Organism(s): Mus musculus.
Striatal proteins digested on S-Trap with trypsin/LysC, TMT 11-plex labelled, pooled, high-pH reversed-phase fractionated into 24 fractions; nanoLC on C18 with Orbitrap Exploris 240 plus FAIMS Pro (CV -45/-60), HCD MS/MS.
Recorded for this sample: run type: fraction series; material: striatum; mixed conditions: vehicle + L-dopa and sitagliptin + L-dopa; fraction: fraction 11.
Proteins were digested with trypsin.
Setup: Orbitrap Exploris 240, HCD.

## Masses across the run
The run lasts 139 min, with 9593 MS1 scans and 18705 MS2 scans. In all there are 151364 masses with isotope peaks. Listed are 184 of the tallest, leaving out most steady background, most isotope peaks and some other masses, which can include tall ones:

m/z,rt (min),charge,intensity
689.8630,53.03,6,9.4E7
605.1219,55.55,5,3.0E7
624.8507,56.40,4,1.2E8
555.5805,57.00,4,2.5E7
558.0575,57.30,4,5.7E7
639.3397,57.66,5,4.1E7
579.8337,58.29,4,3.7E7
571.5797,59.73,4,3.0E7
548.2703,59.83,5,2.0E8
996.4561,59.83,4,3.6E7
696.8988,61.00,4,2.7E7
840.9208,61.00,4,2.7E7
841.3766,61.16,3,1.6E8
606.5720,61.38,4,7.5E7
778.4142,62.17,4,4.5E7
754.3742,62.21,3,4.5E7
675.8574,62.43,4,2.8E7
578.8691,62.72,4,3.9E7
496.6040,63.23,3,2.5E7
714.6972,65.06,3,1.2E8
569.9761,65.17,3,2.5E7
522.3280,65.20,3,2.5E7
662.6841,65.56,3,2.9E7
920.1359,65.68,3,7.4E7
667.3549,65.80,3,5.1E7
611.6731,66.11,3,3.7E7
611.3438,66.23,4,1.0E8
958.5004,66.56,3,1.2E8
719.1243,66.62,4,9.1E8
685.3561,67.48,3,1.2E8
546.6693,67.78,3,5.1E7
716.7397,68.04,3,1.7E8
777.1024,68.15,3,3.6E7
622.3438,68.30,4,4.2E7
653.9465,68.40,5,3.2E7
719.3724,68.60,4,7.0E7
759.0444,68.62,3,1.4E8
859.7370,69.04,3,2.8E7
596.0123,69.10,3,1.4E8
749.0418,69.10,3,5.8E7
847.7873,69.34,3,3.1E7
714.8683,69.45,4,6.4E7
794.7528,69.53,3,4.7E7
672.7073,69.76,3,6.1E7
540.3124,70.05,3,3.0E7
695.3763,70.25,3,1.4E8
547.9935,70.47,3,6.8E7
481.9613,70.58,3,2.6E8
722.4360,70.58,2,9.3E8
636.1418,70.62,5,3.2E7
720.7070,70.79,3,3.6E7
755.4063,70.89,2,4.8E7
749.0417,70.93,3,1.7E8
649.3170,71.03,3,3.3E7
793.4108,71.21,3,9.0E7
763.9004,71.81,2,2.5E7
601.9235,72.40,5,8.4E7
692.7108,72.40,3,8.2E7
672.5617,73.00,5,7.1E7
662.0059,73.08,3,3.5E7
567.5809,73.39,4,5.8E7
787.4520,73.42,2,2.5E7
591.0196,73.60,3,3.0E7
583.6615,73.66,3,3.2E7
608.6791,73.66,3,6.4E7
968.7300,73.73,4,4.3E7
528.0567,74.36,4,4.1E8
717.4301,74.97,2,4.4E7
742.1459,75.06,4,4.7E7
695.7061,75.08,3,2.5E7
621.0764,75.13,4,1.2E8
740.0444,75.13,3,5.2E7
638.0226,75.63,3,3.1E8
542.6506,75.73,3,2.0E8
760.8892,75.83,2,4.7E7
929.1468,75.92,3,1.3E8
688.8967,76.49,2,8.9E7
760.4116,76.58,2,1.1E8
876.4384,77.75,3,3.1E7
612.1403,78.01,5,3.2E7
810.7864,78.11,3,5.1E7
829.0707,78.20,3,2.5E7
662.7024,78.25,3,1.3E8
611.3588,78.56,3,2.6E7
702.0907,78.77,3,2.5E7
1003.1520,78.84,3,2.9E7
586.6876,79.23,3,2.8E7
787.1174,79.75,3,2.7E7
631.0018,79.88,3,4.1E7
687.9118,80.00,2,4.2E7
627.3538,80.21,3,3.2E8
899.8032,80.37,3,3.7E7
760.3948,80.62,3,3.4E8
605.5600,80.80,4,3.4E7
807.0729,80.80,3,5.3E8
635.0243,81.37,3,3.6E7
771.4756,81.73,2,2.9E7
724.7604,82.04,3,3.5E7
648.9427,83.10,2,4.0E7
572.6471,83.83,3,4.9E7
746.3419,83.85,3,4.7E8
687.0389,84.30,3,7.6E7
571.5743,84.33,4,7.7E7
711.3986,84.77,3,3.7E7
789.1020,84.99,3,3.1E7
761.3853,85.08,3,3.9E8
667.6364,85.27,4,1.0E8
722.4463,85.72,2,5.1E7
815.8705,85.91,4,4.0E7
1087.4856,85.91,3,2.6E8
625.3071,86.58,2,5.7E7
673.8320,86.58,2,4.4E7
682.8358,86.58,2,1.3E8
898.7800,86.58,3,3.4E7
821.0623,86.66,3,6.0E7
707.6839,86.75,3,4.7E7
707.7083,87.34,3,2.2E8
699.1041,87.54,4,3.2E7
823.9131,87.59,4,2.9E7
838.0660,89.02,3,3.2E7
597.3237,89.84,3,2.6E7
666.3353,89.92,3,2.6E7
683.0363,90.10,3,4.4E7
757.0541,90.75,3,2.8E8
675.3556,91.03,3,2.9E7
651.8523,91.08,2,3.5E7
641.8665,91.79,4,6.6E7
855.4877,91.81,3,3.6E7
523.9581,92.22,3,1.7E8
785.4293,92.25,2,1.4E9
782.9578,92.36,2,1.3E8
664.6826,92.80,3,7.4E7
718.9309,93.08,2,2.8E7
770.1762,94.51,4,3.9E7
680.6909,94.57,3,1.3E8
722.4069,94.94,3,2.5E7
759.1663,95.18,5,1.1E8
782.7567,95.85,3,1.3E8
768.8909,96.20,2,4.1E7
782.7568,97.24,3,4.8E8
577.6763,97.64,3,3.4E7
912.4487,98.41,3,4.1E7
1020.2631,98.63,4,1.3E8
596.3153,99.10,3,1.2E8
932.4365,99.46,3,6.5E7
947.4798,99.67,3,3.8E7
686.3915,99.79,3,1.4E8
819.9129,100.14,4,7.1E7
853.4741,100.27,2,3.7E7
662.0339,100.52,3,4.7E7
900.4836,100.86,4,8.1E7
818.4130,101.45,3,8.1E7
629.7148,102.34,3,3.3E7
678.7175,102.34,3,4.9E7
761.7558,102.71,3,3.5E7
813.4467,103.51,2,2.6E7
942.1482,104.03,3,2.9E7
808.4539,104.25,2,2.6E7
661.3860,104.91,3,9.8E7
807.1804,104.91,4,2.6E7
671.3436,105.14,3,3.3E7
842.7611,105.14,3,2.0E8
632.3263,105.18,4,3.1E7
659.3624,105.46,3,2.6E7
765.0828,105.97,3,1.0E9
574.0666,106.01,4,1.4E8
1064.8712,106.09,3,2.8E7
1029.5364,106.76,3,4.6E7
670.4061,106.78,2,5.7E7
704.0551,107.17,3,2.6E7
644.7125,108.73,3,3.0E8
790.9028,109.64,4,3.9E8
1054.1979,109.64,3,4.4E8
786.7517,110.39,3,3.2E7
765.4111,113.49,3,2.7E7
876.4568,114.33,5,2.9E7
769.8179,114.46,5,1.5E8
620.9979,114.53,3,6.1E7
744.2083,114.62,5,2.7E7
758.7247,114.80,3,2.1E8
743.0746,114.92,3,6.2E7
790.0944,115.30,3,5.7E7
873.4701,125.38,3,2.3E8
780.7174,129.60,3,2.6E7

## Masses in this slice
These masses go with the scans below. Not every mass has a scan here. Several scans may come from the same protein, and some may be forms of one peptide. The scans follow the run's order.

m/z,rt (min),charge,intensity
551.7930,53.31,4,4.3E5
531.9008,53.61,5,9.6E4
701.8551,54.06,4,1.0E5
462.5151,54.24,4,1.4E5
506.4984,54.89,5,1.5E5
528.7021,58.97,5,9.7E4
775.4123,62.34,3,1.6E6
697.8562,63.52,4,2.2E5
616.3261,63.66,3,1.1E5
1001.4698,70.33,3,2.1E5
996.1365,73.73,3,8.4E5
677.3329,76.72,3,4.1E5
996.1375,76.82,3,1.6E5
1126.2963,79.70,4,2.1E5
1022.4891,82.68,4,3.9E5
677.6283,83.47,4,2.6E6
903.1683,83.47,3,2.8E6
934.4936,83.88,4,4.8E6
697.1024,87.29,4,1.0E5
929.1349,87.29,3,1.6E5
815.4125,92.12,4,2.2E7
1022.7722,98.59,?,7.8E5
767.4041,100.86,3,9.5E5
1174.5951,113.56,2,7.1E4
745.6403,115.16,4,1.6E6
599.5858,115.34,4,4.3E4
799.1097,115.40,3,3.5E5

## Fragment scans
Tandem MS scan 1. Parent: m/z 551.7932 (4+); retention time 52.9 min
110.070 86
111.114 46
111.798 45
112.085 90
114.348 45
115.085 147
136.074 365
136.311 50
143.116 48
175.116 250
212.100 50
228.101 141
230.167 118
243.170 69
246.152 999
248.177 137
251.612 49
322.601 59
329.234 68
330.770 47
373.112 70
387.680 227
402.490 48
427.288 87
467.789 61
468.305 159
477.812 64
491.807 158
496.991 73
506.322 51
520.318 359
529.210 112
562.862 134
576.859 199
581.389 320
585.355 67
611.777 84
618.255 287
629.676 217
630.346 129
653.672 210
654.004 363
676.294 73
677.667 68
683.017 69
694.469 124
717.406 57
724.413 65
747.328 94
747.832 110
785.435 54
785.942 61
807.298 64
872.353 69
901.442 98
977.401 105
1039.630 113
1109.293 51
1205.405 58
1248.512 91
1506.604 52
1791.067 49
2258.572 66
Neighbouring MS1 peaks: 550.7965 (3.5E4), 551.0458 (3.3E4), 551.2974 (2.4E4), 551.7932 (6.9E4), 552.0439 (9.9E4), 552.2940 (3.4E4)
Candidates:
  (tmt)-VRLLAAEGLYDRPC(cam)DAR (secure, 99%)
Ions assigned: 246.152 (y2) | 136.074 (Imm-Y) | 654.004 (b15^3 M+1) | 520.318 (b8^2) | 581.389 (b3-NH3) | 618.255 (y5) | 175.116 (y1) | 387.680 (y6^2) | 653.672 (b15^3) | 576.859 (b9^2) | 468.305 (b2-NH3) | 491.807 (b7^2) | 694.469 (b4-NH3) | 230.167 (whole tag) | 1039.630 (b8) | 529.210 (int. DRPC(cam)) | 747.832 (y13^2 M+1) | 747.328 (y13^2) | 112.085 (Imm-R-NH3) | 427.288 (b6^2) | 611.777 (y10^2) | 676.294 (y11^2) | 373.112 (int. PC(cam)D) | 872.353 (y7-NH3) | 243.170 (b2^2) | 329.234 (b1) | 785.942 (b12-NH3^2 M+1) | 785.435 (b12-NH3^2)

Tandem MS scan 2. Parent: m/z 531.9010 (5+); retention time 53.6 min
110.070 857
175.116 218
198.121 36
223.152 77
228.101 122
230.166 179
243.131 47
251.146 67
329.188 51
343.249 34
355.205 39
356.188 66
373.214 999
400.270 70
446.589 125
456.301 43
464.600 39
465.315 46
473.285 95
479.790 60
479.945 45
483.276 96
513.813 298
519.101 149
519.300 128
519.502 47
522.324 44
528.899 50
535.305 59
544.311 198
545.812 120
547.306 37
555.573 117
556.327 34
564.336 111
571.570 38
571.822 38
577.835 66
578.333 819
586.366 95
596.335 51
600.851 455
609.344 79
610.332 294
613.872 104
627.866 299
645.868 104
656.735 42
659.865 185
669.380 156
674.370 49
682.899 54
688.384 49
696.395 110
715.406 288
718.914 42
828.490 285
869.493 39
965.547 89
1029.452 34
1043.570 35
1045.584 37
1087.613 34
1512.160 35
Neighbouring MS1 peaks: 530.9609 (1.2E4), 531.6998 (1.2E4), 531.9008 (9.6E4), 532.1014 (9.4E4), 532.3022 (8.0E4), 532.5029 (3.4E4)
Candidates:
  (tmt)-LGM(ox)AK(tmt)N(deam)EVHLEIK(tmt)DPTR (probable, 95%)
Ions assigned: 373.214 (y3) | 110.070 (Imm-H) | 600.851 (y8^2) | 610.332 (b7^2) | 715.406 (int. EIK(tmt)D) | 175.116 (y1) | 544.311 (y7^2) | 659.865 (b8^2) | 230.166 (whole tag) | 669.380 (y9^2) | 519.101 (p-CH4SO^5) | 519.300 (p-CH4SO^5 M+1) | 446.589 (y9^3) | 545.812 (b6^2) | 586.366 (int. IK(tmt)D) | 473.285 (int. K(tmt)N(deam)) | 223.152 (int. HL-CO) | 400.270 (b2) | 251.146 (int. HL) | 356.188 (y3-NH3) | 479.790 (y6^2) | 535.305 (y7-H2O^2) | 243.131 (int. LE) | 519.502 (p-CH4SO^5 M+2) | 718.914 (y10^2) | 355.205 (y3-H2O) | 547.306 (b3) | 1087.613 (y7) | 343.249 (b1)

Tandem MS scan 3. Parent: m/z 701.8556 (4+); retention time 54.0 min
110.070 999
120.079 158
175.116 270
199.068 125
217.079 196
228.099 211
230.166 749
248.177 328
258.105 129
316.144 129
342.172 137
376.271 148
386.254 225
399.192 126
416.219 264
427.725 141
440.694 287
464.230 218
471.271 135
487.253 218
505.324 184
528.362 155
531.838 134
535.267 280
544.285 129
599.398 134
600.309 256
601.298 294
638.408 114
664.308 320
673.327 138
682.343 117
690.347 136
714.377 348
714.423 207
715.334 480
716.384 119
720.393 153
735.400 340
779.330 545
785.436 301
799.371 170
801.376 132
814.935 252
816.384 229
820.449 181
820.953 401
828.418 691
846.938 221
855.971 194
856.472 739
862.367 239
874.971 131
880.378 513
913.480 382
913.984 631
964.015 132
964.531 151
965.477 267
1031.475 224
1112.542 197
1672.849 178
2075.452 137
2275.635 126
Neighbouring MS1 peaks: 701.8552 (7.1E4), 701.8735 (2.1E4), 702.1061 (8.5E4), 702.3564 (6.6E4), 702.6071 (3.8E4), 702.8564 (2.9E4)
Candidates:
  (tmt)-SM(ox)AEDTVDAAVK(tmt)FHNLNAGPSR (secure, 99%)
Ions assigned: 110.070 (Imm-H) | 230.166 (whole tag) | 828.418 (y8) | 913.984 (y15^2 M+1) | 779.330 (b5) | 880.378 (b6) | 715.334 (b5-CH4SO) | 913.480 (y15^2) | 714.377 (y7) | 735.400 (y11^2) | 664.308 (b4) | 601.298 (y6) | 535.267 (b3) | 175.116 (y1) | 965.477 (y9) | 416.219 (y4) | 600.309 (b4-CH4SO) | 862.367 (b6-H2O) | 816.384 (b6-CH4SO) | 846.938 (b12^2) | 464.230 (b2) | 487.253 (y5) | 1112.542 (y10) | 217.079 (int. DT) | 855.971 (y14^2) | 505.324 (int. K(tmt)F) | 820.449 (y13^2) | 120.079 (Imm-F) | 528.362 (int. AVK(tmt)) | 342.172 (y3-NH3) | 471.271 (b3-CH4SO) | 599.398 (int. AAVK(tmt)) | 316.144 (int. DTV) | 258.105 (int. DAA) | 399.192 (y4-NH3) | 199.068 (int. DT-H2O)

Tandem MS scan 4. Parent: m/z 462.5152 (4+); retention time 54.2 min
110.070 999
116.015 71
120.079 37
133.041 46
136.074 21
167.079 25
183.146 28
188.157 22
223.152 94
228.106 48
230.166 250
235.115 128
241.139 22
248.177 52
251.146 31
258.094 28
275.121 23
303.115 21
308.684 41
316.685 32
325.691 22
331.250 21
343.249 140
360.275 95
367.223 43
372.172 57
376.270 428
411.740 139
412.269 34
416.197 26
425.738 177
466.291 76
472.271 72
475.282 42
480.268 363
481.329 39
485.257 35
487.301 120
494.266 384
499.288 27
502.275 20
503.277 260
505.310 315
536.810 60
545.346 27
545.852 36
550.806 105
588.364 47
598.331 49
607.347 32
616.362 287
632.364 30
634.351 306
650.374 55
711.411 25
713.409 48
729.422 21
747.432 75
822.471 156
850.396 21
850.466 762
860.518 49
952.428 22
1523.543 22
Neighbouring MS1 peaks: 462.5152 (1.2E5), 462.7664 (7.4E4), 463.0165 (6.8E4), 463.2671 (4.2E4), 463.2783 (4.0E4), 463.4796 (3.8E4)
Candidates:
  (tmt)-LC(cam)LPHHILEEK(tmt) (secure, 99%)
Ions assigned: 110.070 (Imm-H) | 850.466 (b5) | 376.270 (y1) | 494.266 (b6^2) | 505.310 (y2) | 634.351 (y3) | 616.362 (b3) | 503.277 (b2) | 230.166 (whole tag) | 425.738 (b5^2) | 822.471 (a5) | 343.249 (b1) | 235.115 (int. PH) | 487.301 (y2-H2O) | 550.806 (b7^2) | 223.152 (int. HI-CO) | 747.432 (y4) | 372.172 (int. PHH) | 860.518 (y5) | 713.409 (b4) | 588.364 (a3) | 133.041 (Imm-C(cam)) | 475.282 (a2) | 485.257 (b6-H2O^2) | 607.347 (b8^2) | 251.146 (int. HI) | 499.288 (y6^2) | 275.121 (int. HH) | 729.422 (y4-H2O)

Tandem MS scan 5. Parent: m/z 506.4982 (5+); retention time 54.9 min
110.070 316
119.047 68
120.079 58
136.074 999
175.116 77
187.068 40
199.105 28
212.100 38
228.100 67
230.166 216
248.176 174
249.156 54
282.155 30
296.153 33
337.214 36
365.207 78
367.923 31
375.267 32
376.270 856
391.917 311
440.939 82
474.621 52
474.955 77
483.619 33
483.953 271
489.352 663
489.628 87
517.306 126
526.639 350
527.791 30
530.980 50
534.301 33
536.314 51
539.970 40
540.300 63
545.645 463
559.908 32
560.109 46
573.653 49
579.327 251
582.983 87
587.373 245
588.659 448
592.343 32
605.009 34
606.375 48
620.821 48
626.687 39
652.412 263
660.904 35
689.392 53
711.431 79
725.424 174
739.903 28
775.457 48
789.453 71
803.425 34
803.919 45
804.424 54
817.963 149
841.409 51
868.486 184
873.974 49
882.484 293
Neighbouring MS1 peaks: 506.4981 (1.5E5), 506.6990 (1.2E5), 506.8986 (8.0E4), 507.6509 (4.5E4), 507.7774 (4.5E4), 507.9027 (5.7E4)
Candidates:
  (tmt)-K(tmt)K(tmt)NDFEQGELYLK(tmt) (secure, 99%)
Ions assigned: 136.074 (Imm-Y) | 376.270 (y1) | 489.352 (y2) | 545.645 (b8^3) | 588.659 (b9^3) | 526.639 (b7^3) | 391.917 (b4^3) | 882.484 (b9^2) | 483.953 (b6^3) | 652.412 (y3) | 587.373 (b4^2) | 230.166 (whole tag) | 725.424 (b6^2) | 817.963 (b8^2) | 440.939 (b5^3) | 789.453 (b7^2) | 120.079 (Imm-F) | 873.974 (b9-NH3^2) | 187.068 (int. GE) | 660.904 (b5^2)

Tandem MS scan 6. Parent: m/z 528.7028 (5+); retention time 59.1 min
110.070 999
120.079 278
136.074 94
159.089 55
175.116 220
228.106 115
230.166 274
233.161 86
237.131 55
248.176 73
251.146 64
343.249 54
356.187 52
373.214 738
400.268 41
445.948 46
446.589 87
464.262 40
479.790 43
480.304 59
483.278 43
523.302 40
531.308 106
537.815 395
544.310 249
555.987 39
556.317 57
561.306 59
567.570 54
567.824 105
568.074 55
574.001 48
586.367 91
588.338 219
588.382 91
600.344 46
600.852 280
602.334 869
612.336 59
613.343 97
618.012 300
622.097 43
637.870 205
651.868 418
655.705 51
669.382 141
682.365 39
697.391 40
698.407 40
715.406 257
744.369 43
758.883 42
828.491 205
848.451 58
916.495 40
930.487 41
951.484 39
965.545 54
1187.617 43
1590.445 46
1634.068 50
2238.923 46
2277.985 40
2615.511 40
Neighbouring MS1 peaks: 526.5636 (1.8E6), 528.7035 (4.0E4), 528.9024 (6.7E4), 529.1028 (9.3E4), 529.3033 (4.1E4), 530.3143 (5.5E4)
Relative to scan 2, the neutral mass is about 15.99 Da lighter. Shared peaks include that scan's b2, y1, y3, y6^2, y7^2, y8^2, y9^2 and y9^3. Moved by the same mass, divided by the ion's charge: that scan's b3 to 531.308, b6^2 to 537.815, b7^2 to 602.334, b8^2 to 651.868.
Candidates:
  (tmt)-LGMAK(tmt)N(deam)EVHLEIK(tmt)DPTR (probable, 95%)
Ions assigned: 110.070 (Imm-H) | 602.334 (b7^2) | 373.214 (y3) | 651.868 (b8^2) | 537.815 (b6^2) | 600.852 (y8^2) | 230.166 (whole tag) | 715.406 (int. EIK(tmt)D) | 544.310 (y7^2) | 175.116 (y1) | 669.382 (y9^2) | 531.308 (b3) | 586.367 (int. IK(tmt)D) | 446.589 (y9^3) | 251.146 (int. HL) | 561.306 (b11^3) | 480.304 (b5^2) | 237.131 (int. VH) | 343.249 (b1) | 356.187 (y3-NH3) | 479.790 (y6^2) | 400.268 (b2)

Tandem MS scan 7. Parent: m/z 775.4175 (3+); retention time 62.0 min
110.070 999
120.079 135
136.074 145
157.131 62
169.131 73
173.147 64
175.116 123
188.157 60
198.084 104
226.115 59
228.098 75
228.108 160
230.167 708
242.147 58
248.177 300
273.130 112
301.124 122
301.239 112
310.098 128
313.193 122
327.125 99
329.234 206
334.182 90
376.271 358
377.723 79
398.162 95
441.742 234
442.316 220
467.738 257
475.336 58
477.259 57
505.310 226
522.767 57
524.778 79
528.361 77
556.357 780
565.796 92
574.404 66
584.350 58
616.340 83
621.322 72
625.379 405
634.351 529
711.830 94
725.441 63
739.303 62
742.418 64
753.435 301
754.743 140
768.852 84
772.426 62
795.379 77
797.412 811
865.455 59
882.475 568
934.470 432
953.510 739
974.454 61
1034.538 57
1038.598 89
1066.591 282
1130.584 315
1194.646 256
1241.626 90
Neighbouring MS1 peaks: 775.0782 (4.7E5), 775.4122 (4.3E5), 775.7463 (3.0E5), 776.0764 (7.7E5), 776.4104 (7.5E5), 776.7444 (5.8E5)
Candidates:
  (tmt)-VLNS(-h2o)QEALQPVHYEEK(tmt) (probable, 90%)
Ions assigned: 110.070 (Imm-H) | 797.412 (y4) | 556.357 (b3) | 953.510 (b7) | 230.167 (whole tag) | 882.475 (b6) | 634.351 (y3) | 934.470 (y5) | 625.379 (b4) | 376.271 (y1) | 1130.584 (y7) | 753.435 (b5) | 1066.591 (b8) | 467.738 (y5^2) | 1194.646 (b9) | 505.310 (y2) | 442.316 (b2) | 329.234 (b1) | 136.074 (Imm-Y) | 301.124 (int. HY) | 301.239 (a1) | 273.130 (int. HY-CO) | 198.084 (int. S(-h2o)Q) | 327.125 (int. S(-h2o)QE) | 398.162 (int. S(-h2o)QEA) | 565.796 (y7^2) | 334.182 (int. PVH) | 1241.626 (y8-NH3) | 1038.598 (a8) | 616.340 (y3-H2O) | 528.361 (a3) | 725.441 (a5) | 226.115 (int. QP) | 865.455 (b6-NH3) | 242.147 (int. LQ)

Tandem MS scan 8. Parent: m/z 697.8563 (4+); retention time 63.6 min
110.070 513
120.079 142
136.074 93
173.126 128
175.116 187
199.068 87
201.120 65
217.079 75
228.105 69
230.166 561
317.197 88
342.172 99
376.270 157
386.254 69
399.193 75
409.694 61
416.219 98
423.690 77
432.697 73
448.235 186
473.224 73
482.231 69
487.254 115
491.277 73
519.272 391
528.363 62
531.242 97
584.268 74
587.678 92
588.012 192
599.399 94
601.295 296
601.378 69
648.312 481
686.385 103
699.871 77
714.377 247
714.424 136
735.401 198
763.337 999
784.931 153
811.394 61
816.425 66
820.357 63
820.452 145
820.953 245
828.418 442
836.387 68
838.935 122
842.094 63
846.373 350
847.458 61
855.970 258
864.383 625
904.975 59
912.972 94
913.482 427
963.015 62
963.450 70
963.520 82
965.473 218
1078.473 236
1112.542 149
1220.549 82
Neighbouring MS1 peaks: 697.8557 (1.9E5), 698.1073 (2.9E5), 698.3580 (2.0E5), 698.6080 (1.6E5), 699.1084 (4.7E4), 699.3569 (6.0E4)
Compared with scan 3, the neutral mass is about 16.00 Da lighter. Shared peaks include that scan's y7, y8, y9, y10, y11^2, y13^2, y14^2 and y15^2. Moved by the same mass: that scan's b2 to 448.235, b3 to 519.272, b4 to 648.312, b5 to 763.337, b6 to 864.383.
Candidates:
  (tmt)-SMAEDTVDAAVK(tmt)FHNLNAGPSR (secure, 99%)
Ions assigned: 763.337 (b5) | 864.383 (b6) | 230.166 (whole tag) | 110.070 (Imm-H) | 648.312 (b4) | 828.418 (y8) | 913.482 (y15^2) | 519.272 (b3) | 846.373 (b6-H2O) | 601.295 (y6) | 855.970 (y14^2) | 714.377 (y7) | 820.953 (y13^2 M+1) | 1078.473 (b8) | 965.473 (y9) | 735.401 (y11^2) | 175.116 (y1) | 448.235 (b2) | 784.931 (y12^2) | 1112.542 (y10) | 820.452 (y13^2) | 120.079 (Imm-F) | 173.126 (int. TV-CO) | 838.935 (b12^2) | 487.254 (y5) | 342.172 (y3-NH3) | 416.219 (y4) | 599.399 (int. AAVK(tmt)) | 317.197 (b1) | 199.068 (int. DT-H2O) | 963.520 (y16^2 M+1) | 1220.549 (b10) | 217.079 (int. DT) | 399.193 (y4-NH3) | 584.268 (y6-NH3) | 491.277 (a3) | 963.450 (b7) | 836.387 (a6) | 201.120 (int. TV) | 963.015 (y16^2) | 528.363 (int. AVK(tmt)) | 847.458 (y14-NH3^2) | 811.394 (y8-NH3) | 904.975 (y15-NH3^2)

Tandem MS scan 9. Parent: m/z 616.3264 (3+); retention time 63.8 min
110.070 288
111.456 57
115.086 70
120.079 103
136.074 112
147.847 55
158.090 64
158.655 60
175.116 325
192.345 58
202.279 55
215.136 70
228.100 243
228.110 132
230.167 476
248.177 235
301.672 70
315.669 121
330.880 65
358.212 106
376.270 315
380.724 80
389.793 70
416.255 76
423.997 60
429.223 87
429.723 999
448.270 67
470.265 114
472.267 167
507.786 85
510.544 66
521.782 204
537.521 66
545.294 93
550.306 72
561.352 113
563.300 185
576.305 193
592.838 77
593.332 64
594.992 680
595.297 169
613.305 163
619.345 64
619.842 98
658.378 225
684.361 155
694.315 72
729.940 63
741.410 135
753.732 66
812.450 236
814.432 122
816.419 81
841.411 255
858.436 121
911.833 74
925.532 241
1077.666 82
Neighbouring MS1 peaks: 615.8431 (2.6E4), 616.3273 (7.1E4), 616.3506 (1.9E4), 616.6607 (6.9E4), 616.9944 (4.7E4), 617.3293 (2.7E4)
Candidates:
  (tmt)-DRELDIAM(ox)IEQLR (secure, 99%)
Ions assigned: 429.723 (b5^2) | 594.992 (p-CH4SO^3) | 230.167 (whole tag) | 175.116 (y1) | 841.411 (b5-NH3) | 925.532 (y8-CH4SO) | 812.450 (y7-CH4SO) | 658.378 (y5) | 521.782 (b7^2) | 595.297 (b8^2) | 613.305 (b3-NH3) | 741.410 (y6-CH4SO) | 858.436 (b5) | 315.669 (b3^2) | 545.294 (y4) | 416.255 (y3) | 158.090 (y1-NH3)

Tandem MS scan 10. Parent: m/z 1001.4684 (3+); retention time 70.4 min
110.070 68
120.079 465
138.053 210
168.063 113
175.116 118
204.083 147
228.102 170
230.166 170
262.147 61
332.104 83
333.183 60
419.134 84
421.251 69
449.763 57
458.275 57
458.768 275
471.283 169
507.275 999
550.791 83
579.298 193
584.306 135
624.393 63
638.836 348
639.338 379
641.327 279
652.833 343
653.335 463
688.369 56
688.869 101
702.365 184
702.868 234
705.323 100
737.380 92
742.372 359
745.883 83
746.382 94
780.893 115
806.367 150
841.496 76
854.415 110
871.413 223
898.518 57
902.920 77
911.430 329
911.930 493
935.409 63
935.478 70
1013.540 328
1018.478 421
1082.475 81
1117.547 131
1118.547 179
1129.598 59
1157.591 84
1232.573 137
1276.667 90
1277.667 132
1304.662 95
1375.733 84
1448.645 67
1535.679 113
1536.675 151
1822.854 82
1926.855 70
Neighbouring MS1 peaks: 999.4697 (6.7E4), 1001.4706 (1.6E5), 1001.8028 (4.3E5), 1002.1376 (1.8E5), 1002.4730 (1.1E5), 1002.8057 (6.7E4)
Candidates:
  (tmt)-VRVGAEGDSGFVSSEDVFETGPAM(ox)ASR (secure, 99%)
Ions assigned: 507.275 (b8^2) | 911.930 (b16^2 M+1) | 120.079 (Imm-F) | 653.335 (b11^2 M+1) | 1018.478 (y10-CH4SO) | 742.372 (y8-CH4SO) | 652.833 (b11^2) | 911.430 (b16^2) | 1013.540 (b8) | 641.327 (y7-CH4SO) | 702.868 (b12^2 M+1) | 871.413 (y9-CH4SO) | 579.298 (b10^2) | 702.365 (b12^2) | 1118.547 (y11-CH4SO M+1) | 230.166 (whole tag) | 1536.675 (y15-CH4SO M+1) | 806.367 (y8) | 1232.573 (y12-CH4SO) | 584.306 (y6-CH4SO) | 1277.667 (a11 M+1) | 1117.547 (y11-CH4SO) | 175.116 (y1) | 1535.679 (y15-CH4SO) | 705.323 (y7) | 1304.662 (b11) | 746.382 (b13^2 M+1) | 1276.667 (a11) | 419.134 (int. SSED) | 1157.591 (b10) | 332.104 (int. SED) | 550.791 (b9^2) | 745.883 (b13^2) | 1082.475 (y10) | 902.920 (b16-NH3^2) | 841.496 (b6) | 421.251 (b6^2) | 1448.645 (y14-CH4SO) | 624.393 (b4-NH3) | 935.409 (y9) | 262.147 (y2) | 333.183 (y3) | 1129.598 (a10) | 898.518 (b7) | 449.763 (b7^2)

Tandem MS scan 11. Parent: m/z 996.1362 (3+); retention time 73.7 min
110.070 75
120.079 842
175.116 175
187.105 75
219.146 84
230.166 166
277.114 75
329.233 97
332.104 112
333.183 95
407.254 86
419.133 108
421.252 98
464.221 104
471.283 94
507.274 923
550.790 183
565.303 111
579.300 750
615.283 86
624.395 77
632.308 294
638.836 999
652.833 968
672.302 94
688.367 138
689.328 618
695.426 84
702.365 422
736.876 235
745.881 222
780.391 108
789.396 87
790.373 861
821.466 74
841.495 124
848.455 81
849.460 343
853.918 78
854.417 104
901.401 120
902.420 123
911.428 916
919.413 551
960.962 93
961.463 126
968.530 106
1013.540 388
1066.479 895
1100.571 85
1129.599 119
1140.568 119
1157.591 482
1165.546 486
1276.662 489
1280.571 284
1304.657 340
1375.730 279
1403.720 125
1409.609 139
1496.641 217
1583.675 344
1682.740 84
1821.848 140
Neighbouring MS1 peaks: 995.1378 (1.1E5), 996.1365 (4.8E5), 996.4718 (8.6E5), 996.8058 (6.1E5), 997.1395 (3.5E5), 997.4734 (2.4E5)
Compared with scan 10, the neutral mass is about 16.00 Da lighter. Shared peaks include scan 10's b10^2, b11, b11^2, b12^2, b13^2, b16^2, y1 and y3. Shifted by that mass: that scan's y7 to 689.328, y8 to 790.373, y9 to 919.413, y10 to 1066.479.
Candidates:
  (tmt)-VRVGAEGDSGFVSSEDVFETGPAMASR (secure, 99%)
Ions assigned: 652.833 (b11^2) | 507.274 (b8^2) | 911.428 (b16^2) | 1066.479 (y10) | 790.373 (y8) | 120.079 (Imm-F) | 579.300 (b10^2) | 689.328 (y7) | 919.413 (y9) | 1276.662 (a11) | 1165.546 (y11) | 1157.591 (b10) | 702.365 (b12^2) | 1013.540 (b8) | 1583.675 (y15) | 1304.657 (b11) | 632.308 (y6) | 1280.571 (y12) | 1375.730 (a12) | 736.876 (b13-H2O^2) | 745.881 (b13^2) | 1496.641 (y14) | 550.790 (b9^2) | 175.116 (y1) | 230.166 (whole tag) | 1821.848 (b16) | 1409.609 (y13) | 961.463 (b17^2 M+1) | 1403.720 (b12) | 841.495 (b6) | 902.420 (b16-H2O^2) | 901.401 (y9-H2O) | 1129.599 (a10) | 1140.568 (b10-NH3) | 332.104 (int. SED) | 780.391 (b14-H2O^2) | 419.133 (int. SSED) | 464.221 (y4) | 854.417 (b15^2 M+1) | 421.252 (b6^2) | 329.233 (b1) | 333.183 (y3) | 672.302 (y7-NH3) | 960.962 (b17^2) | 789.396 (b14^2) | 615.283 (y6-NH3) | 1100.571 (b9) | 695.426 (b5-NH3) | 1682.740 (y16) | 853.918 (b15^2) | 624.395 (b4-NH3) | 187.105 (int. VS) | 277.114 (int. FE)

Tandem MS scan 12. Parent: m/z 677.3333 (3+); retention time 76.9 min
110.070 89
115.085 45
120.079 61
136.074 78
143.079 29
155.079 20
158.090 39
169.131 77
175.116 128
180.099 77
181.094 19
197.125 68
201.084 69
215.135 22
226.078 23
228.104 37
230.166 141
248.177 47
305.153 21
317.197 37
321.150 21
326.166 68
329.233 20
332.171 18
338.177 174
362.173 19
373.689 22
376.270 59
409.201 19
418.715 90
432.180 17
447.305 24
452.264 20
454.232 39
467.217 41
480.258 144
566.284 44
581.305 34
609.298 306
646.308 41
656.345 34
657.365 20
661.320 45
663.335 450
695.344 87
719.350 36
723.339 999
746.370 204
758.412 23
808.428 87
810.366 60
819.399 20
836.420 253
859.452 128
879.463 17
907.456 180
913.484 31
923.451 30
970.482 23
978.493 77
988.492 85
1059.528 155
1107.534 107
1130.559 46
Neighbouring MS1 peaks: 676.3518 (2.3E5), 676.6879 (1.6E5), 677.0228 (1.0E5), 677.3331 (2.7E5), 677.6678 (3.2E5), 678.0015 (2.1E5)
Candidates:
  (tmt)-SYENLAAEIM(ox)PVEYR (secure, 99%)
Ions assigned: 723.339 (b4) | 663.335 (y5) | 609.298 (b3) | 836.420 (b5) | 746.370 (y6-CH4SO) | 907.456 (b6) | 338.177 (y2) | 1059.528 (y9-CH4SO) | 480.258 (b2) | 230.166 (whole tag) | 859.452 (y7-CH4SO) | 175.116 (y1) | 1107.534 (b8) | 808.428 (a5) | 695.344 (a4) | 988.492 (y8-CH4SO) | 136.074 (Imm-Y) | 978.493 (b7) | 169.131 (int. PV-CO) | 201.084 (int. AE) | 197.125 (int. PV) | 326.166 (int. PVE) | 810.366 (y6) | 1130.559 (y10-CH4SO) | 115.085 (int. AA-CO) | 566.284 (y4) | 467.217 (y3) | 646.308 (y5-NH3) | 158.090 (y1-NH3) | 317.197 (b1) | 581.305 (a3) | 923.451 (y7) | 143.079 (int. AA) | 321.150 (y2-NH3) | 452.264 (a2) | 819.399 (b5-NH3) | 332.171 (y5^2) | 879.463 (a6)

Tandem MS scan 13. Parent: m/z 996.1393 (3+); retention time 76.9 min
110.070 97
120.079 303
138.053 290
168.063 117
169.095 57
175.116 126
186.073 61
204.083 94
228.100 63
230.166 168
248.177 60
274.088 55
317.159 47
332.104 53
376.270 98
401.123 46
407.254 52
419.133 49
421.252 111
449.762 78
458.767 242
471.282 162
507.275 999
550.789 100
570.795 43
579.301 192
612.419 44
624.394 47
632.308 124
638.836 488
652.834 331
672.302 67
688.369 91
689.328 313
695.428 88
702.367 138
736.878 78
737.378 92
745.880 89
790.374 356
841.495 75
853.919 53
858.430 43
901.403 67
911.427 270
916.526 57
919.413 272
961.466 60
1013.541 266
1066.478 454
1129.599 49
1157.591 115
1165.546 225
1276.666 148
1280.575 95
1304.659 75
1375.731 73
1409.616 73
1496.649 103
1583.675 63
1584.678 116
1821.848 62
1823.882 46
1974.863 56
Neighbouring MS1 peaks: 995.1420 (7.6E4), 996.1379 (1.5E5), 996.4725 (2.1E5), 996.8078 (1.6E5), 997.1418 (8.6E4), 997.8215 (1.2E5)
The same precursor as scan 11, but 3 min later. The peaks in common include that scan's y8, y9, y10, y11, y12, y13, y14 and y15.
Candidates:
  (tmt)-VRVGAEGDSGFVSSEDVFETGPAMASR (secure, 99%)
Ions assigned: 507.275 (b8^2) | 1066.478 (y10) | 790.374 (y8) | 652.834 (b11^2) | 689.328 (y7) | 120.079 (Imm-F) | 919.413 (y9) | 911.427 (b16^2) | 1013.541 (b8) | 1165.546 (y11) | 579.301 (b10^2) | 230.166 (whole tag) | 1276.666 (a11) | 702.367 (b12^2) | 175.116 (y1) | 632.308 (y6) | 1584.678 (y15 M+1) | 1157.591 (b10) | 421.252 (b6^2) | 1496.649 (y14) | 550.789 (b9^2) | 1280.575 (y12) | 737.378 (b13-H2O^2 M+1) | 745.880 (b13^2) | 695.428 (b5-NH3) | 736.878 (b13-H2O^2) | 449.762 (b7^2) | 1304.659 (b11) | 841.495 (b6) | 1409.616 (y13) | 672.302 (y7-NH3) | 901.403 (y9-H2O) | 1583.675 (y15) | 1821.848 (b16) | 169.095 (int. PA) | 332.104 (int. SED) | 853.919 (b15^2) | 419.133 (int. SSED) | 1129.599 (a10) | 624.394 (b4-NH3)

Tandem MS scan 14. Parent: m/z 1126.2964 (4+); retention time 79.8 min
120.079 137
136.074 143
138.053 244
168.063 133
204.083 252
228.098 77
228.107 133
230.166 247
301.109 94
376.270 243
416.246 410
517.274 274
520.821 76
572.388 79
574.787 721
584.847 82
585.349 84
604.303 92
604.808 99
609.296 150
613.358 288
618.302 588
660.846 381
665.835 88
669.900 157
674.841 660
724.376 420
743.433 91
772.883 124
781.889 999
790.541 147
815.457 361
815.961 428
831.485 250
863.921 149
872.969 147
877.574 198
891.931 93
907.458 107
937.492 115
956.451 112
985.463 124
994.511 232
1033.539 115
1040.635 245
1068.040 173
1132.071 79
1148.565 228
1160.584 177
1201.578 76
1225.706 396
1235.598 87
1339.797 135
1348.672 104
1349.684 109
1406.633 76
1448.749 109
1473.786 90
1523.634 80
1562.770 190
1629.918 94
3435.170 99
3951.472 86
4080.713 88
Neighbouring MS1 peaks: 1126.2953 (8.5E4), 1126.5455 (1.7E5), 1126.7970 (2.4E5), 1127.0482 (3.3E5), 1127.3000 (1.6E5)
Candidates:
  (tmt)-K(tmt)EDSDDSLVDYGEGVN(deam)GQFNEDGSFIGQYSGK(tmt)K(tmt) (probable, 85%)
Ions assigned: 781.889 (b10^2) | 574.787 (b6^2) | 674.841 (b8^2) | 618.302 (b7^2) | 815.961 (y11^2 M+1) | 724.376 (b9^2) | 416.246 (b3^2) | 1225.706 (y7) | 815.457 (y11^2) | 613.358 (y7^2) | 517.274 (b5^2) | 831.485 (b3) | 230.166 (whole tag) | 1040.635 (y5) | 376.270 (y1) | 994.511 (y14^2) | 1148.565 (b6) | 877.574 (y4) | 1562.770 (b10) | 1160.584 (y17^2) | 1068.040 (y15^2) | 669.900 (y8^2) | 609.296 (b7-H2O^2) | 790.541 (y3) | 872.969 (y12^2) | 136.074 (Imm-Y) | 120.079 (Imm-F) | 772.883 (b10-H2O^2) | 937.492 (y13^2) | 1033.539 (b5) | 956.451 (b13^2) | 1349.684 (b8 M+1) | 1348.672 (b8) | 301.109 (int. N(deam)GQ) | 1629.918 (y11) | 891.931 (b12^2) | 743.433 (y9^2) | 665.835 (b8-H2O^2) | 1235.598 (b7) | 585.349 (y6^2 M+1) | 584.847 (y6^2) | 1132.071 (y16^2) | 520.821 (y5^2)

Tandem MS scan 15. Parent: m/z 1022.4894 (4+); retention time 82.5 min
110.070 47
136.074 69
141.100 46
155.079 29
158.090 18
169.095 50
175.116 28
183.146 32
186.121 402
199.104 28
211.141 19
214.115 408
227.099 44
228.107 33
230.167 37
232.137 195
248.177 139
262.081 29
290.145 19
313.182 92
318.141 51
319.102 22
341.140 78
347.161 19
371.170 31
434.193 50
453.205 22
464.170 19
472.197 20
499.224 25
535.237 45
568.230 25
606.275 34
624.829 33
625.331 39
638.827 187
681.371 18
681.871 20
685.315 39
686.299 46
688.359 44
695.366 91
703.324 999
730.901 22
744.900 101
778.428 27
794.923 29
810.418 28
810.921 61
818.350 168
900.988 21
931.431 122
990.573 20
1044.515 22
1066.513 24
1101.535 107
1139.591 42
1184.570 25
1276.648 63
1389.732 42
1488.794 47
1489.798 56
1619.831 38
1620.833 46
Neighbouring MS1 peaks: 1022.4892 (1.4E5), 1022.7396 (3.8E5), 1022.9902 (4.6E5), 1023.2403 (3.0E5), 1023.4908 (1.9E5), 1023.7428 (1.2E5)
Candidates:
  (tmt)-NVVPIC(cam)QPSAGVHIVM(ox)PGYYSPENMGLLDPATSDGR (uncertain, 50%)
  (tmt)-NVVPIC(cam)QPSAGVHIVMPGYYSPENM(ox)GLLDPATSDGR (uncertain, 40%)
Same sequence; the site is what is uncertain.
Ions assigned for the leading candidate: 703.324 (y7) | 232.137 (y2) | 818.350 (y8) | 931.431 (y9) | 1101.535 (y11) | 341.140 (int. PEN) | 136.074 (Imm-Y) | 318.141 (int. PGY) | 169.095 (int. PA) | 434.193 (y4) | 110.070 (Imm-H) | 141.100 (int. PA-CO) | 686.299 (y7-NH3) | 535.237 (y5) | 227.099 (int. PE) | 685.315 (y7-H2O) | 230.167 (whole tag) | 606.275 (y6) | 183.146 (int. PI-CO) | 371.170 (int. PIC(cam)) | 155.079 (int. PG) | 175.116 (y1) | 199.104 (int. PE-CO) | 568.230 (int. PGYYS) | 499.224 (int. PIC(cam)Q) | 1044.515 (y10) | 900.988 (b15^2) | 472.197 (int. PATSD) | 211.141 (int. PI) | 347.161 (y3) | 158.090 (y1-NH3)

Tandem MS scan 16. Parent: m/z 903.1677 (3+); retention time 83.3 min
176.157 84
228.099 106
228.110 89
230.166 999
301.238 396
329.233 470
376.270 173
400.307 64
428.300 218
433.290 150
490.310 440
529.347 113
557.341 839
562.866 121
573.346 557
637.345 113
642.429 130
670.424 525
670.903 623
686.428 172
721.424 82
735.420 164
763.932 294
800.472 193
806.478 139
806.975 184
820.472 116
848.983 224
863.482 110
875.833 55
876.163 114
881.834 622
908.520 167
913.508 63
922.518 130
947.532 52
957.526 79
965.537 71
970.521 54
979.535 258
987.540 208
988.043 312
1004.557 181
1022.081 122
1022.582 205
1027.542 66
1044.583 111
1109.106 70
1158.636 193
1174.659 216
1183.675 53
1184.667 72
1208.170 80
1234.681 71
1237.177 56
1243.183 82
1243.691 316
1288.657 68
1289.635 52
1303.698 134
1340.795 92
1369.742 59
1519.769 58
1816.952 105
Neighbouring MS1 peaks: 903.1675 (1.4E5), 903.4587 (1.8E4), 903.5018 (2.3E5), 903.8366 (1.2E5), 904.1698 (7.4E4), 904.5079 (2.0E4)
Candidates:
  (tmt)-VVELPK(tmt)TDEGLGFNIM(ox)GGK(tmt) (secure, 99%)
Ions assigned: 230.166 (whole tag) | 557.341 (b3) | 670.903 (b8^2) | 881.834 (p-CH4SO^3) | 573.346 (y4-CH4SO) | 670.424 (b4) | 329.233 (b1) | 490.310 (y3) | 301.238 (a1) | 763.932 (b10^2) | 979.535 (b14^2) | 848.983 (b12^2) | 428.300 (b2) | 1174.659 (y10-CH4SO) | 800.472 (y6-CH4SO) | 1004.557 (y8-CH4SO) | 376.270 (y1) | 686.428 (y5-CH4SO) | 735.420 (b9^2) | 433.290 (y2) | 1303.698 (y11-CH4SO) | 642.429 (a4) | 922.518 (b13^2) | 562.866 (b6^2) | 820.472 (b11^2) | 529.347 (a3) | 637.345 (y4) | 1340.795 (b8) | 400.307 (a2) | 913.508 (b13-H2O^2) | 1519.769 (y13-CH4SO) | 947.532 (y7-CH4SO)

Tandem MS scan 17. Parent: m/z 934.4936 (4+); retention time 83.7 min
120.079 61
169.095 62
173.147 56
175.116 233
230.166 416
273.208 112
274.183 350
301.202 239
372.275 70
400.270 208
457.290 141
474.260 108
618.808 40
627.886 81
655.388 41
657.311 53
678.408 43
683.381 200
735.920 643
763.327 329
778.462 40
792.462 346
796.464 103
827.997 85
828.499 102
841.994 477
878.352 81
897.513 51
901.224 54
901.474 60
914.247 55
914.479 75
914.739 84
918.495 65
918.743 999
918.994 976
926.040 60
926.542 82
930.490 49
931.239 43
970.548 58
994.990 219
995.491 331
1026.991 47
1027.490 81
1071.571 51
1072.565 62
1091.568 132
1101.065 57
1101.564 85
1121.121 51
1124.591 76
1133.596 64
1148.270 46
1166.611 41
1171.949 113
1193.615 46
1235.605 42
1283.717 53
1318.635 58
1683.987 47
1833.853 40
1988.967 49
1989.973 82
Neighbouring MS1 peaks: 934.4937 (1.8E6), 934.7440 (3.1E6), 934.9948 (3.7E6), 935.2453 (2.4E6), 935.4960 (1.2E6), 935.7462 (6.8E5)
Candidates:
  (tmt)-AVGPEITK(tmt)TDLVPAFQNLM(ox)K(tmt)DC(cam)EAEVR (secure, 99%)
Ions assigned: 735.920 (b10^2) | 841.994 (b12^2) | 230.166 (whole tag) | 274.183 (y2) | 792.462 (b11^2) | 995.491 (y15-CH4SO^2 M+1) | 763.327 (y6) | 301.202 (b1) | 175.116 (y1) | 994.990 (y15-CH4SO^2) | 400.270 (b2) | 683.381 (b5) | 457.290 (b3) | 273.208 (a1) | 474.260 (y4) | 796.464 (b6) | 926.542 (b14^2 M+1) | 1989.973 (y15-CH4SO M+1) | 1027.490 (y15^2 M+1) | 878.352 (y7) | 627.886 (b8^2) | 372.275 (a2) | 918.495 (p-CH4SO^4) | 169.095 (int. PA) | 120.079 (Imm-F) | 926.040 (b14^2) | 1318.635 (y9-CH4SO) | 897.513 (b7) | 1988.967 (y15-CH4SO) | 1026.991 (y15^2) | 678.408 (b9^2) | 1235.605 (y8) | 655.388 (a5)

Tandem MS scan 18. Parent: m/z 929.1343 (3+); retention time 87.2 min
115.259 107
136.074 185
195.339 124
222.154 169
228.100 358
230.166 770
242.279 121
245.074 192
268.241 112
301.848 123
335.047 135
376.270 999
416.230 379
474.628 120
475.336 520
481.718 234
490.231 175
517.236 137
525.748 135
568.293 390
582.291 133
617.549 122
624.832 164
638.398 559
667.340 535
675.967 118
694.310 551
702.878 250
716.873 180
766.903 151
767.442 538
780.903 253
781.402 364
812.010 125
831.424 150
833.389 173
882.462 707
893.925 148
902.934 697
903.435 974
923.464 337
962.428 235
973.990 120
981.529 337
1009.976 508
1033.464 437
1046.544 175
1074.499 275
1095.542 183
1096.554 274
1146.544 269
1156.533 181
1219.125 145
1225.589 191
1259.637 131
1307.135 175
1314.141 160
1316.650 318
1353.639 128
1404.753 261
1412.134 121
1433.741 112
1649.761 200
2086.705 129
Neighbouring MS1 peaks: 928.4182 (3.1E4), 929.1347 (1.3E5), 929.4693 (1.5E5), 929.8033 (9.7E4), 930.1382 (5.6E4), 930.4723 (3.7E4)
Candidates:
  (tmt)-ADYDREALLGVQEDVDEYVK(tmt) (secure, 99%)
Ions assigned: 376.270 (y1) | 903.435 (b14^2 M+1) | 230.166 (whole tag) | 882.462 (y5) | 902.934 (b14^2) | 638.398 (y3) | 694.310 (b4) | 767.442 (y4) | 667.340 (b10^2) | 475.336 (y2) | 1009.976 (b16^2) | 1033.464 (b7-NH3) | 416.230 (b2) | 781.402 (b12^2 M+1) | 923.464 (p-NH3^3) | 981.529 (y6) | 1316.650 (b10-NH3) | 1074.499 (b17^2) | 1096.554 (y7) | 1146.544 (b8-NH3) | 780.903 (b12^2) | 962.428 (b6-NH3) | 481.718 (b6-NH3^2) | 245.074 (int. ED) | 1225.589 (y8) | 136.074 (Imm-Y) | 1095.542 (y17-NH3^2) | 716.873 (b11^2) | 490.231 (b6^2) | 1046.544 (y16^2) | 833.389 (b5-NH3) | 893.925 (b14-H2O^2) | 517.236 (b7-NH3^2) | 525.748 (b7^2) | 582.291 (b8^2) | 1259.637 (b9-NH3)

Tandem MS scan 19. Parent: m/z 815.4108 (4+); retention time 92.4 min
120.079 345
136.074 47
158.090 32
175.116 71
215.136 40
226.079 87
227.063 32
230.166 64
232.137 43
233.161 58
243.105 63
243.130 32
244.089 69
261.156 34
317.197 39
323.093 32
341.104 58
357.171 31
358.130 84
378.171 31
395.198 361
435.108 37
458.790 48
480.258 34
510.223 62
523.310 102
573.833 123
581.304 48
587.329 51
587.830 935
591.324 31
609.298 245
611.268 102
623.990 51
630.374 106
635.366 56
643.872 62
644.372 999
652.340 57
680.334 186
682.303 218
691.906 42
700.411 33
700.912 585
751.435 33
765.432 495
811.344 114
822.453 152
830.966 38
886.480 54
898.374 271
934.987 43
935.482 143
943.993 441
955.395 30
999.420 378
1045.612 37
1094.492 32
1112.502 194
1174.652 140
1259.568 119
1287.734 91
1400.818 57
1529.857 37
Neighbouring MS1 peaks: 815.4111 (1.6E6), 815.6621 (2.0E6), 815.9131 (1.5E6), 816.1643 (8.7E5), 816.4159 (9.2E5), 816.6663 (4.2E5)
Candidates:
  (tmt)-K(tmt)LSEEEILENQDLFLTSEATDYGR (secure, 99%)
Ions assigned: 644.372 (b7^2) | 587.830 (b6^2) | 700.912 (b8^2) | 765.432 (b9^2) | 943.993 (b12^2) | 999.420 (y9) | 395.198 (y3) | 120.079 (Imm-F) | 898.374 (y8) | 682.303 (y6) | 1112.502 (y10) | 822.453 (b10^2) | 935.482 (b12-NH3^2) | 1174.652 (b6) | 1259.568 (y11) | 811.344 (y7) | 523.310 (b5^2) | 611.268 (y5) | 1287.734 (b7) | 226.079 (int. EN-H2O) | 358.130 (int. NQD) | 175.116 (y1) | 244.089 (int. EN) | 230.166 (whole tag) | 243.105 (int. NQ) | 510.223 (y4) | 233.161 (int. LF-CO) | 1400.818 (b8) | 635.366 (b7-H2O^2) | 886.480 (b11^2) | 458.790 (b4^2) | 136.074 (Imm-Y) | 232.137 (y2) | 934.987 (b12-H2O^2) | 691.906 (b8-H2O^2) | 215.136 (int. LT) | 1529.857 (b9) | 1045.612 (b5) | 261.156 (int. LF) | 243.130 (int. EI) | 158.090 (y1-NH3) | 1094.492 (y10-H2O) | 357.171 (int. LEN) | 378.171 (y3-NH3)

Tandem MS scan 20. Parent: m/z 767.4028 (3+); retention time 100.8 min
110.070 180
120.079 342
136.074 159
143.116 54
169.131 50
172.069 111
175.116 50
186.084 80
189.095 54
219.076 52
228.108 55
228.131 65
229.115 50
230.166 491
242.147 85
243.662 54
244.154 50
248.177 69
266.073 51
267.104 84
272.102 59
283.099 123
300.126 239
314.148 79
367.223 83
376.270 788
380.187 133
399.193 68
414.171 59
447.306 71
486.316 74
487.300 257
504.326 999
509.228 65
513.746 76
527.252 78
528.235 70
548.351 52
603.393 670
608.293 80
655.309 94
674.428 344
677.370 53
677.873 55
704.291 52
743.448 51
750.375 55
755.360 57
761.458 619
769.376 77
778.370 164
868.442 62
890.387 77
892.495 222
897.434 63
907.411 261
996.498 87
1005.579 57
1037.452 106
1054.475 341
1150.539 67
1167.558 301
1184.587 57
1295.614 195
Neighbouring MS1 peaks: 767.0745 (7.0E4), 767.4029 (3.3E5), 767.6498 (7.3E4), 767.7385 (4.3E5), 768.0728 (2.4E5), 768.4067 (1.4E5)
Candidates:
  NGQVELHEFLQLMSAVQK(tmt) (secure, 99%)
Ions assigned: 504.326 (y2) | 376.270 (y1) | 603.393 (y3) | 761.458 (y5) | 230.166 (whole tag) | 674.428 (y4) | 120.079 (Imm-F) | 1054.475 (b9) | 1167.558 (b10) | 907.411 (b8) | 487.300 (y2-NH3) | 300.126 (b3) | 892.495 (y6) | 1295.614 (b11) | 110.070 (Imm-H) | 778.370 (b7) | 380.187 (int. ELH) | 283.099 (b3-NH3) | 172.069 (b2) | 1037.452 (b9-NH3) | 242.147 (int. LQ) | 267.104 (int. HE) | 186.084 (int. GQ) | 527.252 (int. LHEF) | 890.387 (b8-NH3) | 486.316 (y2-H2O) | 528.235 (b5) | 399.193 (b4) | 1150.539 (b10-NH3) | 509.228 (int. ELHE) | 228.131 (int. QV) | 414.171 (int. HEF) | 1005.579 (y7) | 750.375 (a7) | 219.076 (int. MS) | 743.448 (y5-H2O) | 244.154 (y2-NH3^2) | 229.115 (int. VE)

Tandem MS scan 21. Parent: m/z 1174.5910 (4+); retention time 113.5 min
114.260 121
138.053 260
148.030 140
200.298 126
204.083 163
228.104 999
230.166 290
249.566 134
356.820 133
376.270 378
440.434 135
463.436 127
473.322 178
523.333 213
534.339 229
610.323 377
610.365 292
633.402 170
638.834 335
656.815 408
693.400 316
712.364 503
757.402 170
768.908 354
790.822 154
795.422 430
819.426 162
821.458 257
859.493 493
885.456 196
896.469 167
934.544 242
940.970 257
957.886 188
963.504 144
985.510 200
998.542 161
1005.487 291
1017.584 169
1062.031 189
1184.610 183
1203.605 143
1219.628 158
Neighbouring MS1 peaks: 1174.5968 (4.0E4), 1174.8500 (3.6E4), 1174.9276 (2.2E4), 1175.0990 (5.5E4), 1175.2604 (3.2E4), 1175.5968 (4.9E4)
Candidates:
  (tmt)-K(tmt)IDSDSDGFLTENELSQWIQMSFK(tmt)HYAMQEAK(tmt) with an M+2 precursor (favoured, 75%)
Ions assigned: 712.364 (b9^2) | 376.270 (y1) | 610.323 (b7^2) | 768.908 (b10^2) | 638.834 (b8^2) | 1005.487 (b14^2) | 230.166 (whole tag) | 940.970 (b13^2) | 1062.031 (b15^2) | 1017.584 (b5) | 819.426 (b11^2) | 1219.628 (b7)

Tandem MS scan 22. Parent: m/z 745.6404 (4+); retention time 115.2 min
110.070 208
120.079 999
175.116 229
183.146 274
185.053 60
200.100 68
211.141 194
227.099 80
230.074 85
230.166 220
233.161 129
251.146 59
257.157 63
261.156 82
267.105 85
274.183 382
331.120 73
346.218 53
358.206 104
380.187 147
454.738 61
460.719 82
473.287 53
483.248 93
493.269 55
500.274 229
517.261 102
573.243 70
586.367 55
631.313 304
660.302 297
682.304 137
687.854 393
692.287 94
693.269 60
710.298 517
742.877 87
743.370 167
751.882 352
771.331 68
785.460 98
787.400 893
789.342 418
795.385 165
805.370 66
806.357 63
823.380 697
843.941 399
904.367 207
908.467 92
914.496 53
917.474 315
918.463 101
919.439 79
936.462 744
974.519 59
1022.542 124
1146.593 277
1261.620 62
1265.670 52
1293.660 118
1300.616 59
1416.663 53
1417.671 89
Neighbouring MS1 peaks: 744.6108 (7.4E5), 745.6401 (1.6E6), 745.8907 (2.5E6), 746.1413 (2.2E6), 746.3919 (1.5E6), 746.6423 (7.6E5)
Candidates:
  DNTIEHLLPLFLAQLK(tmt)DEC(cam)PEVR (secure, 99%)
Ions assigned: 120.079 (Imm-F) | 787.400 (y11^2) | 936.462 (b8) | 823.380 (b7) | 710.298 (b6) | 789.342 (y6) | 843.941 (y12^2) | 687.854 (y9^2) | 274.183 (y2) | 751.882 (y10^2) | 917.474 (y13^2) | 631.313 (y8^2) | 660.302 (y5) | 1146.593 (b10) | 183.146 (int. LP-CO) | 175.116 (y1) | 500.274 (y4) | 230.166 (whole tag) | 110.070 (Imm-H) | 904.367 (y7) | 211.141 (int. LP) | 743.370 (y10-NH3^2) | 795.385 (a7) | 380.187 (int. IEH) | 682.304 (a6) | 233.161 (int. LF-CO) | 1022.542 (y15^2) | 1293.660 (b11) | 358.206 (int. PLF) | 517.261 (b9^2) | 692.287 (b6-H2O) | 483.248 (y4-NH3) | 908.467 (y13-H2O^2) | 742.877 (y10-H2O^2) | 267.105 (int. EH) | 230.074 (b2) | 261.156 (int. LF) | 227.099 (int. PE) | 919.439 (b8-NH3) | 331.120 (b3) | 573.243 (b5) | 200.100 (int. AQ) | 771.331 (y6-H2O) | 805.370 (b7-H2O) | 806.357 (b7-NH3) | 257.157 (y2-NH3) | 1261.620 (y8) | 693.269 (b6-NH3) | 251.146 (int. HL) | 586.367 (int. LK(tmt)D) | 493.269 (int. IEHL) | 473.287 (int. K(tmt)D) | 1265.670 (a11)

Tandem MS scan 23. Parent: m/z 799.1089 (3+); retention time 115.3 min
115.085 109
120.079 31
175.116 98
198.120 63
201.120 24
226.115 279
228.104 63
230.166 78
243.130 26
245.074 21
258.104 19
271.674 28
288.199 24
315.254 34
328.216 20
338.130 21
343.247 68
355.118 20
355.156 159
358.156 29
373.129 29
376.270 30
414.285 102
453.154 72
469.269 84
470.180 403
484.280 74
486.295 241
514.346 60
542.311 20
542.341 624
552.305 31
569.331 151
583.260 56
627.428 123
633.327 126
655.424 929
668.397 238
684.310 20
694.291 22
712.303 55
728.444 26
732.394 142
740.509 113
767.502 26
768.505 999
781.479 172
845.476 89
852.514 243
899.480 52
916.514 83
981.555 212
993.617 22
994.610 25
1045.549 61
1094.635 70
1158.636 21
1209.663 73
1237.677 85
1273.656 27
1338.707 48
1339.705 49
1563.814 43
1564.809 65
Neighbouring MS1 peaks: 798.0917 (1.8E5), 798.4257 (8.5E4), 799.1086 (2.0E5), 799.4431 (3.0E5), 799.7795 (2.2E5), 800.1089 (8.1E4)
Candidates:
  (tmt)-IAQLLPQEDLEALVM(ox)PTLR (secure, 99%)
Ions assigned: 768.505 (b5) | 655.424 (b4) | 542.341 (b3) | 470.180 (int. PQED) | 226.115 (int. PQ) | 852.514 (y8-CH4SO) | 486.295 (y4) | 668.397 (y6-CH4SO) | 981.555 (y9-CH4SO) | 781.479 (y7-CH4SO) | 355.156 (int. PQE) | 569.331 (y5-CH4SO) | 732.394 (y6) | 633.327 (y5) | 627.428 (a4) | 740.509 (a5) | 414.285 (b2) | 175.116 (y1) | 845.476 (y7) | 1237.677 (b9) | 469.269 (y4-NH3) | 916.514 (y8) | 230.166 (whole tag) | 1209.663 (y11-CH4SO) | 1094.635 (y10-CH4SO) | 343.247 (b1) | 1564.809 (y14-CH4SO M+1) | 198.120 (int. PQ-CO) | 1045.549 (y9) | 514.346 (a3) | 583.260 (int. PQEDL) | 712.303 (int. PQEDLE) | 899.480 (y8-NH3) | 1339.705 (y12-CH4SO M+1) | 1338.707 (y12-CH4SO) | 1563.814 (y14-CH4SO) | 315.254 (a1) | 373.129 (int. QED) | 358.156 (int. EDL) | 1273.656 (y11) | 243.130 (int. LE) | 288.199 (y2) | 993.617 (b7) | 245.074 (int. ED) | 1158.636 (y10) | 355.118 (int. QED-H2O) | 258.104 (int. QE)

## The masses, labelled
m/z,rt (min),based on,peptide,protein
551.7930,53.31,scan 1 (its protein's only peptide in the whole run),(tmt)-VRLLAAEGLYDRPC(cam)DAR,C2cd4c (rests on one peptide)
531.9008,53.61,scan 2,(tmt)-LGM(ox)AK(tmt)N(deam)EVHLEIK(tmt)DPTR,Nrcam
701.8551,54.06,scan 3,(tmt)-SM(ox)AEDTVDAAVK(tmt)FHNLNAGPSR,Gpd2
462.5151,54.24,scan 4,(tmt)-LC(cam)LPHHILEEK(tmt),Lrch1
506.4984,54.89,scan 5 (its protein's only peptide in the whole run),(tmt)-K(tmt)K(tmt)NDFEQGELYLK(tmt),Lactb (rests on one peptide)
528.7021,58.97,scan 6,(tmt)-LGMAK(tmt)N(deam)EVHLEIK(tmt)DPTR,Nrcam
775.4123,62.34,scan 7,(tmt)-VLNS(-h2o)QEALQPVHYEEK(tmt),Maob
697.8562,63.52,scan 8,(tmt)-SMAEDTVDAAVK(tmt)FHNLNAGPSR,Gpd2
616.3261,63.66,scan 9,(tmt)-DRELDIAM(ox)IEQLR,Lrch1
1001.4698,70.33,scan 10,(tmt)-VRVGAEGDSGFVSSEDVFETGPAM(ox)ASR,Nrcam
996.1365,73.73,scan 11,(tmt)-VRVGAEGDSGFVSSEDVFETGPAMASR,Nrcam
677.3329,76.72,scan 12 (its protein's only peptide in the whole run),(tmt)-SYENLAAEIM(ox)PVEYR,Hook1 (rests on one peptide)
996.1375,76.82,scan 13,(tmt)-VRVGAEGDSGFVSSEDVFETGPAMASR,Nrcam
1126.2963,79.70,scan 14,(tmt)-K(tmt)EDSDDSLVDYGEGVN(deam)GQFNEDGSFIGQYSGK(tmt)K(tmt),Nrcam
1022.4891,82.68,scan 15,(tmt)-NVVPIC(cam)QPSAGVHIVM(ox)PGYYSPENMGLLDPATSDGR (site uncertain),Gpd2
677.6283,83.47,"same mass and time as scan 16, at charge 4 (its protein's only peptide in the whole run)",(tmt)-VVELPK(tmt)TDEGLGFNIM(ox)GGK(tmt),Lin7b (rests on one peptide)
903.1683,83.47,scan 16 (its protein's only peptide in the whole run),(tmt)-VVELPK(tmt)TDEGLGFNIM(ox)GGK(tmt),Lin7b (rests on one peptide)
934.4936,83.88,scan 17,(tmt)-AVGPEITK(tmt)TDLVPAFQNLM(ox)K(tmt)DC(cam)EAEVR,Ppp2r1a
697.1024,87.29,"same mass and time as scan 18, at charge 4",(tmt)-ADYDREALLGVQEDVDEYVK(tmt),Rcn2
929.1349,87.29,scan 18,(tmt)-ADYDREALLGVQEDVDEYVK(tmt),Rcn2
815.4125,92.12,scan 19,(tmt)-K(tmt)LSEEEILENQDLFLTSEATDYGR,Rcn2
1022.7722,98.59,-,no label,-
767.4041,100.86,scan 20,NGQVELHEFLQLMSAVQK(tmt),Gpd2
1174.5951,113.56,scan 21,(tmt)-K(tmt)IDSDSDGFLTENELSQWIQMSFK(tmt)HYAMQEAK(tmt) with an M+2 precursor (uncertain),"Rcn2, if the peptide is right"
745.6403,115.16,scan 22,DNTIEHLLPLFLAQLK(tmt)DEC(cam)PEVR,Ppp2r1a
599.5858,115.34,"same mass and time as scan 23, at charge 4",(tmt)-IAQLLPQEDLEALVM(ox)PTLR,Ppp2r1a
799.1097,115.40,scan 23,(tmt)-IAQLLPQEDLEALVM(ox)PTLR,Ppp2r1a

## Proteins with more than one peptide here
- Scans 2, 6, 10, 11, 13 and 14: 3 peptides of Neuronal cell adhesion molecule (Nrcam, Q810U4). These scans cover residues 525-541, 1086-1112 and 1200-1232 of its 1256 residues.
- Scans 3, 8, 15 and 20: 3 peptides of Glycerol-3-phosphate dehydrogenase, mitochondrial (Gpd2, Q64521). These scans cover residues 304-339, 442-463 and 676-693 of its 727 residues.
- Scans 4 and 9: 2 peptides of Leucine-rich repeat and calponin homology domain-containing protein 1 (Lrch1, P62046). These scans cover residues 431-443 and 676-686 of its 709 residues.
- Scans 17, 22 and 23: 3 peptides of Serine/threonine-protein phosphatase 2A 65 kDa regulatory subunit A alpha isoform (Ppp2r1a, Q76MZ3). These scans cover residues 231-249, 273-299 and 359-381 of its 589 residues.
- Scans 18 and 19: 2 peptides of Reticulocalbin-2 (Rcn2, Q8BP92). These scans cover residues 40-59 and 285-308 of its 320 residues. Scan 21 may belong here too.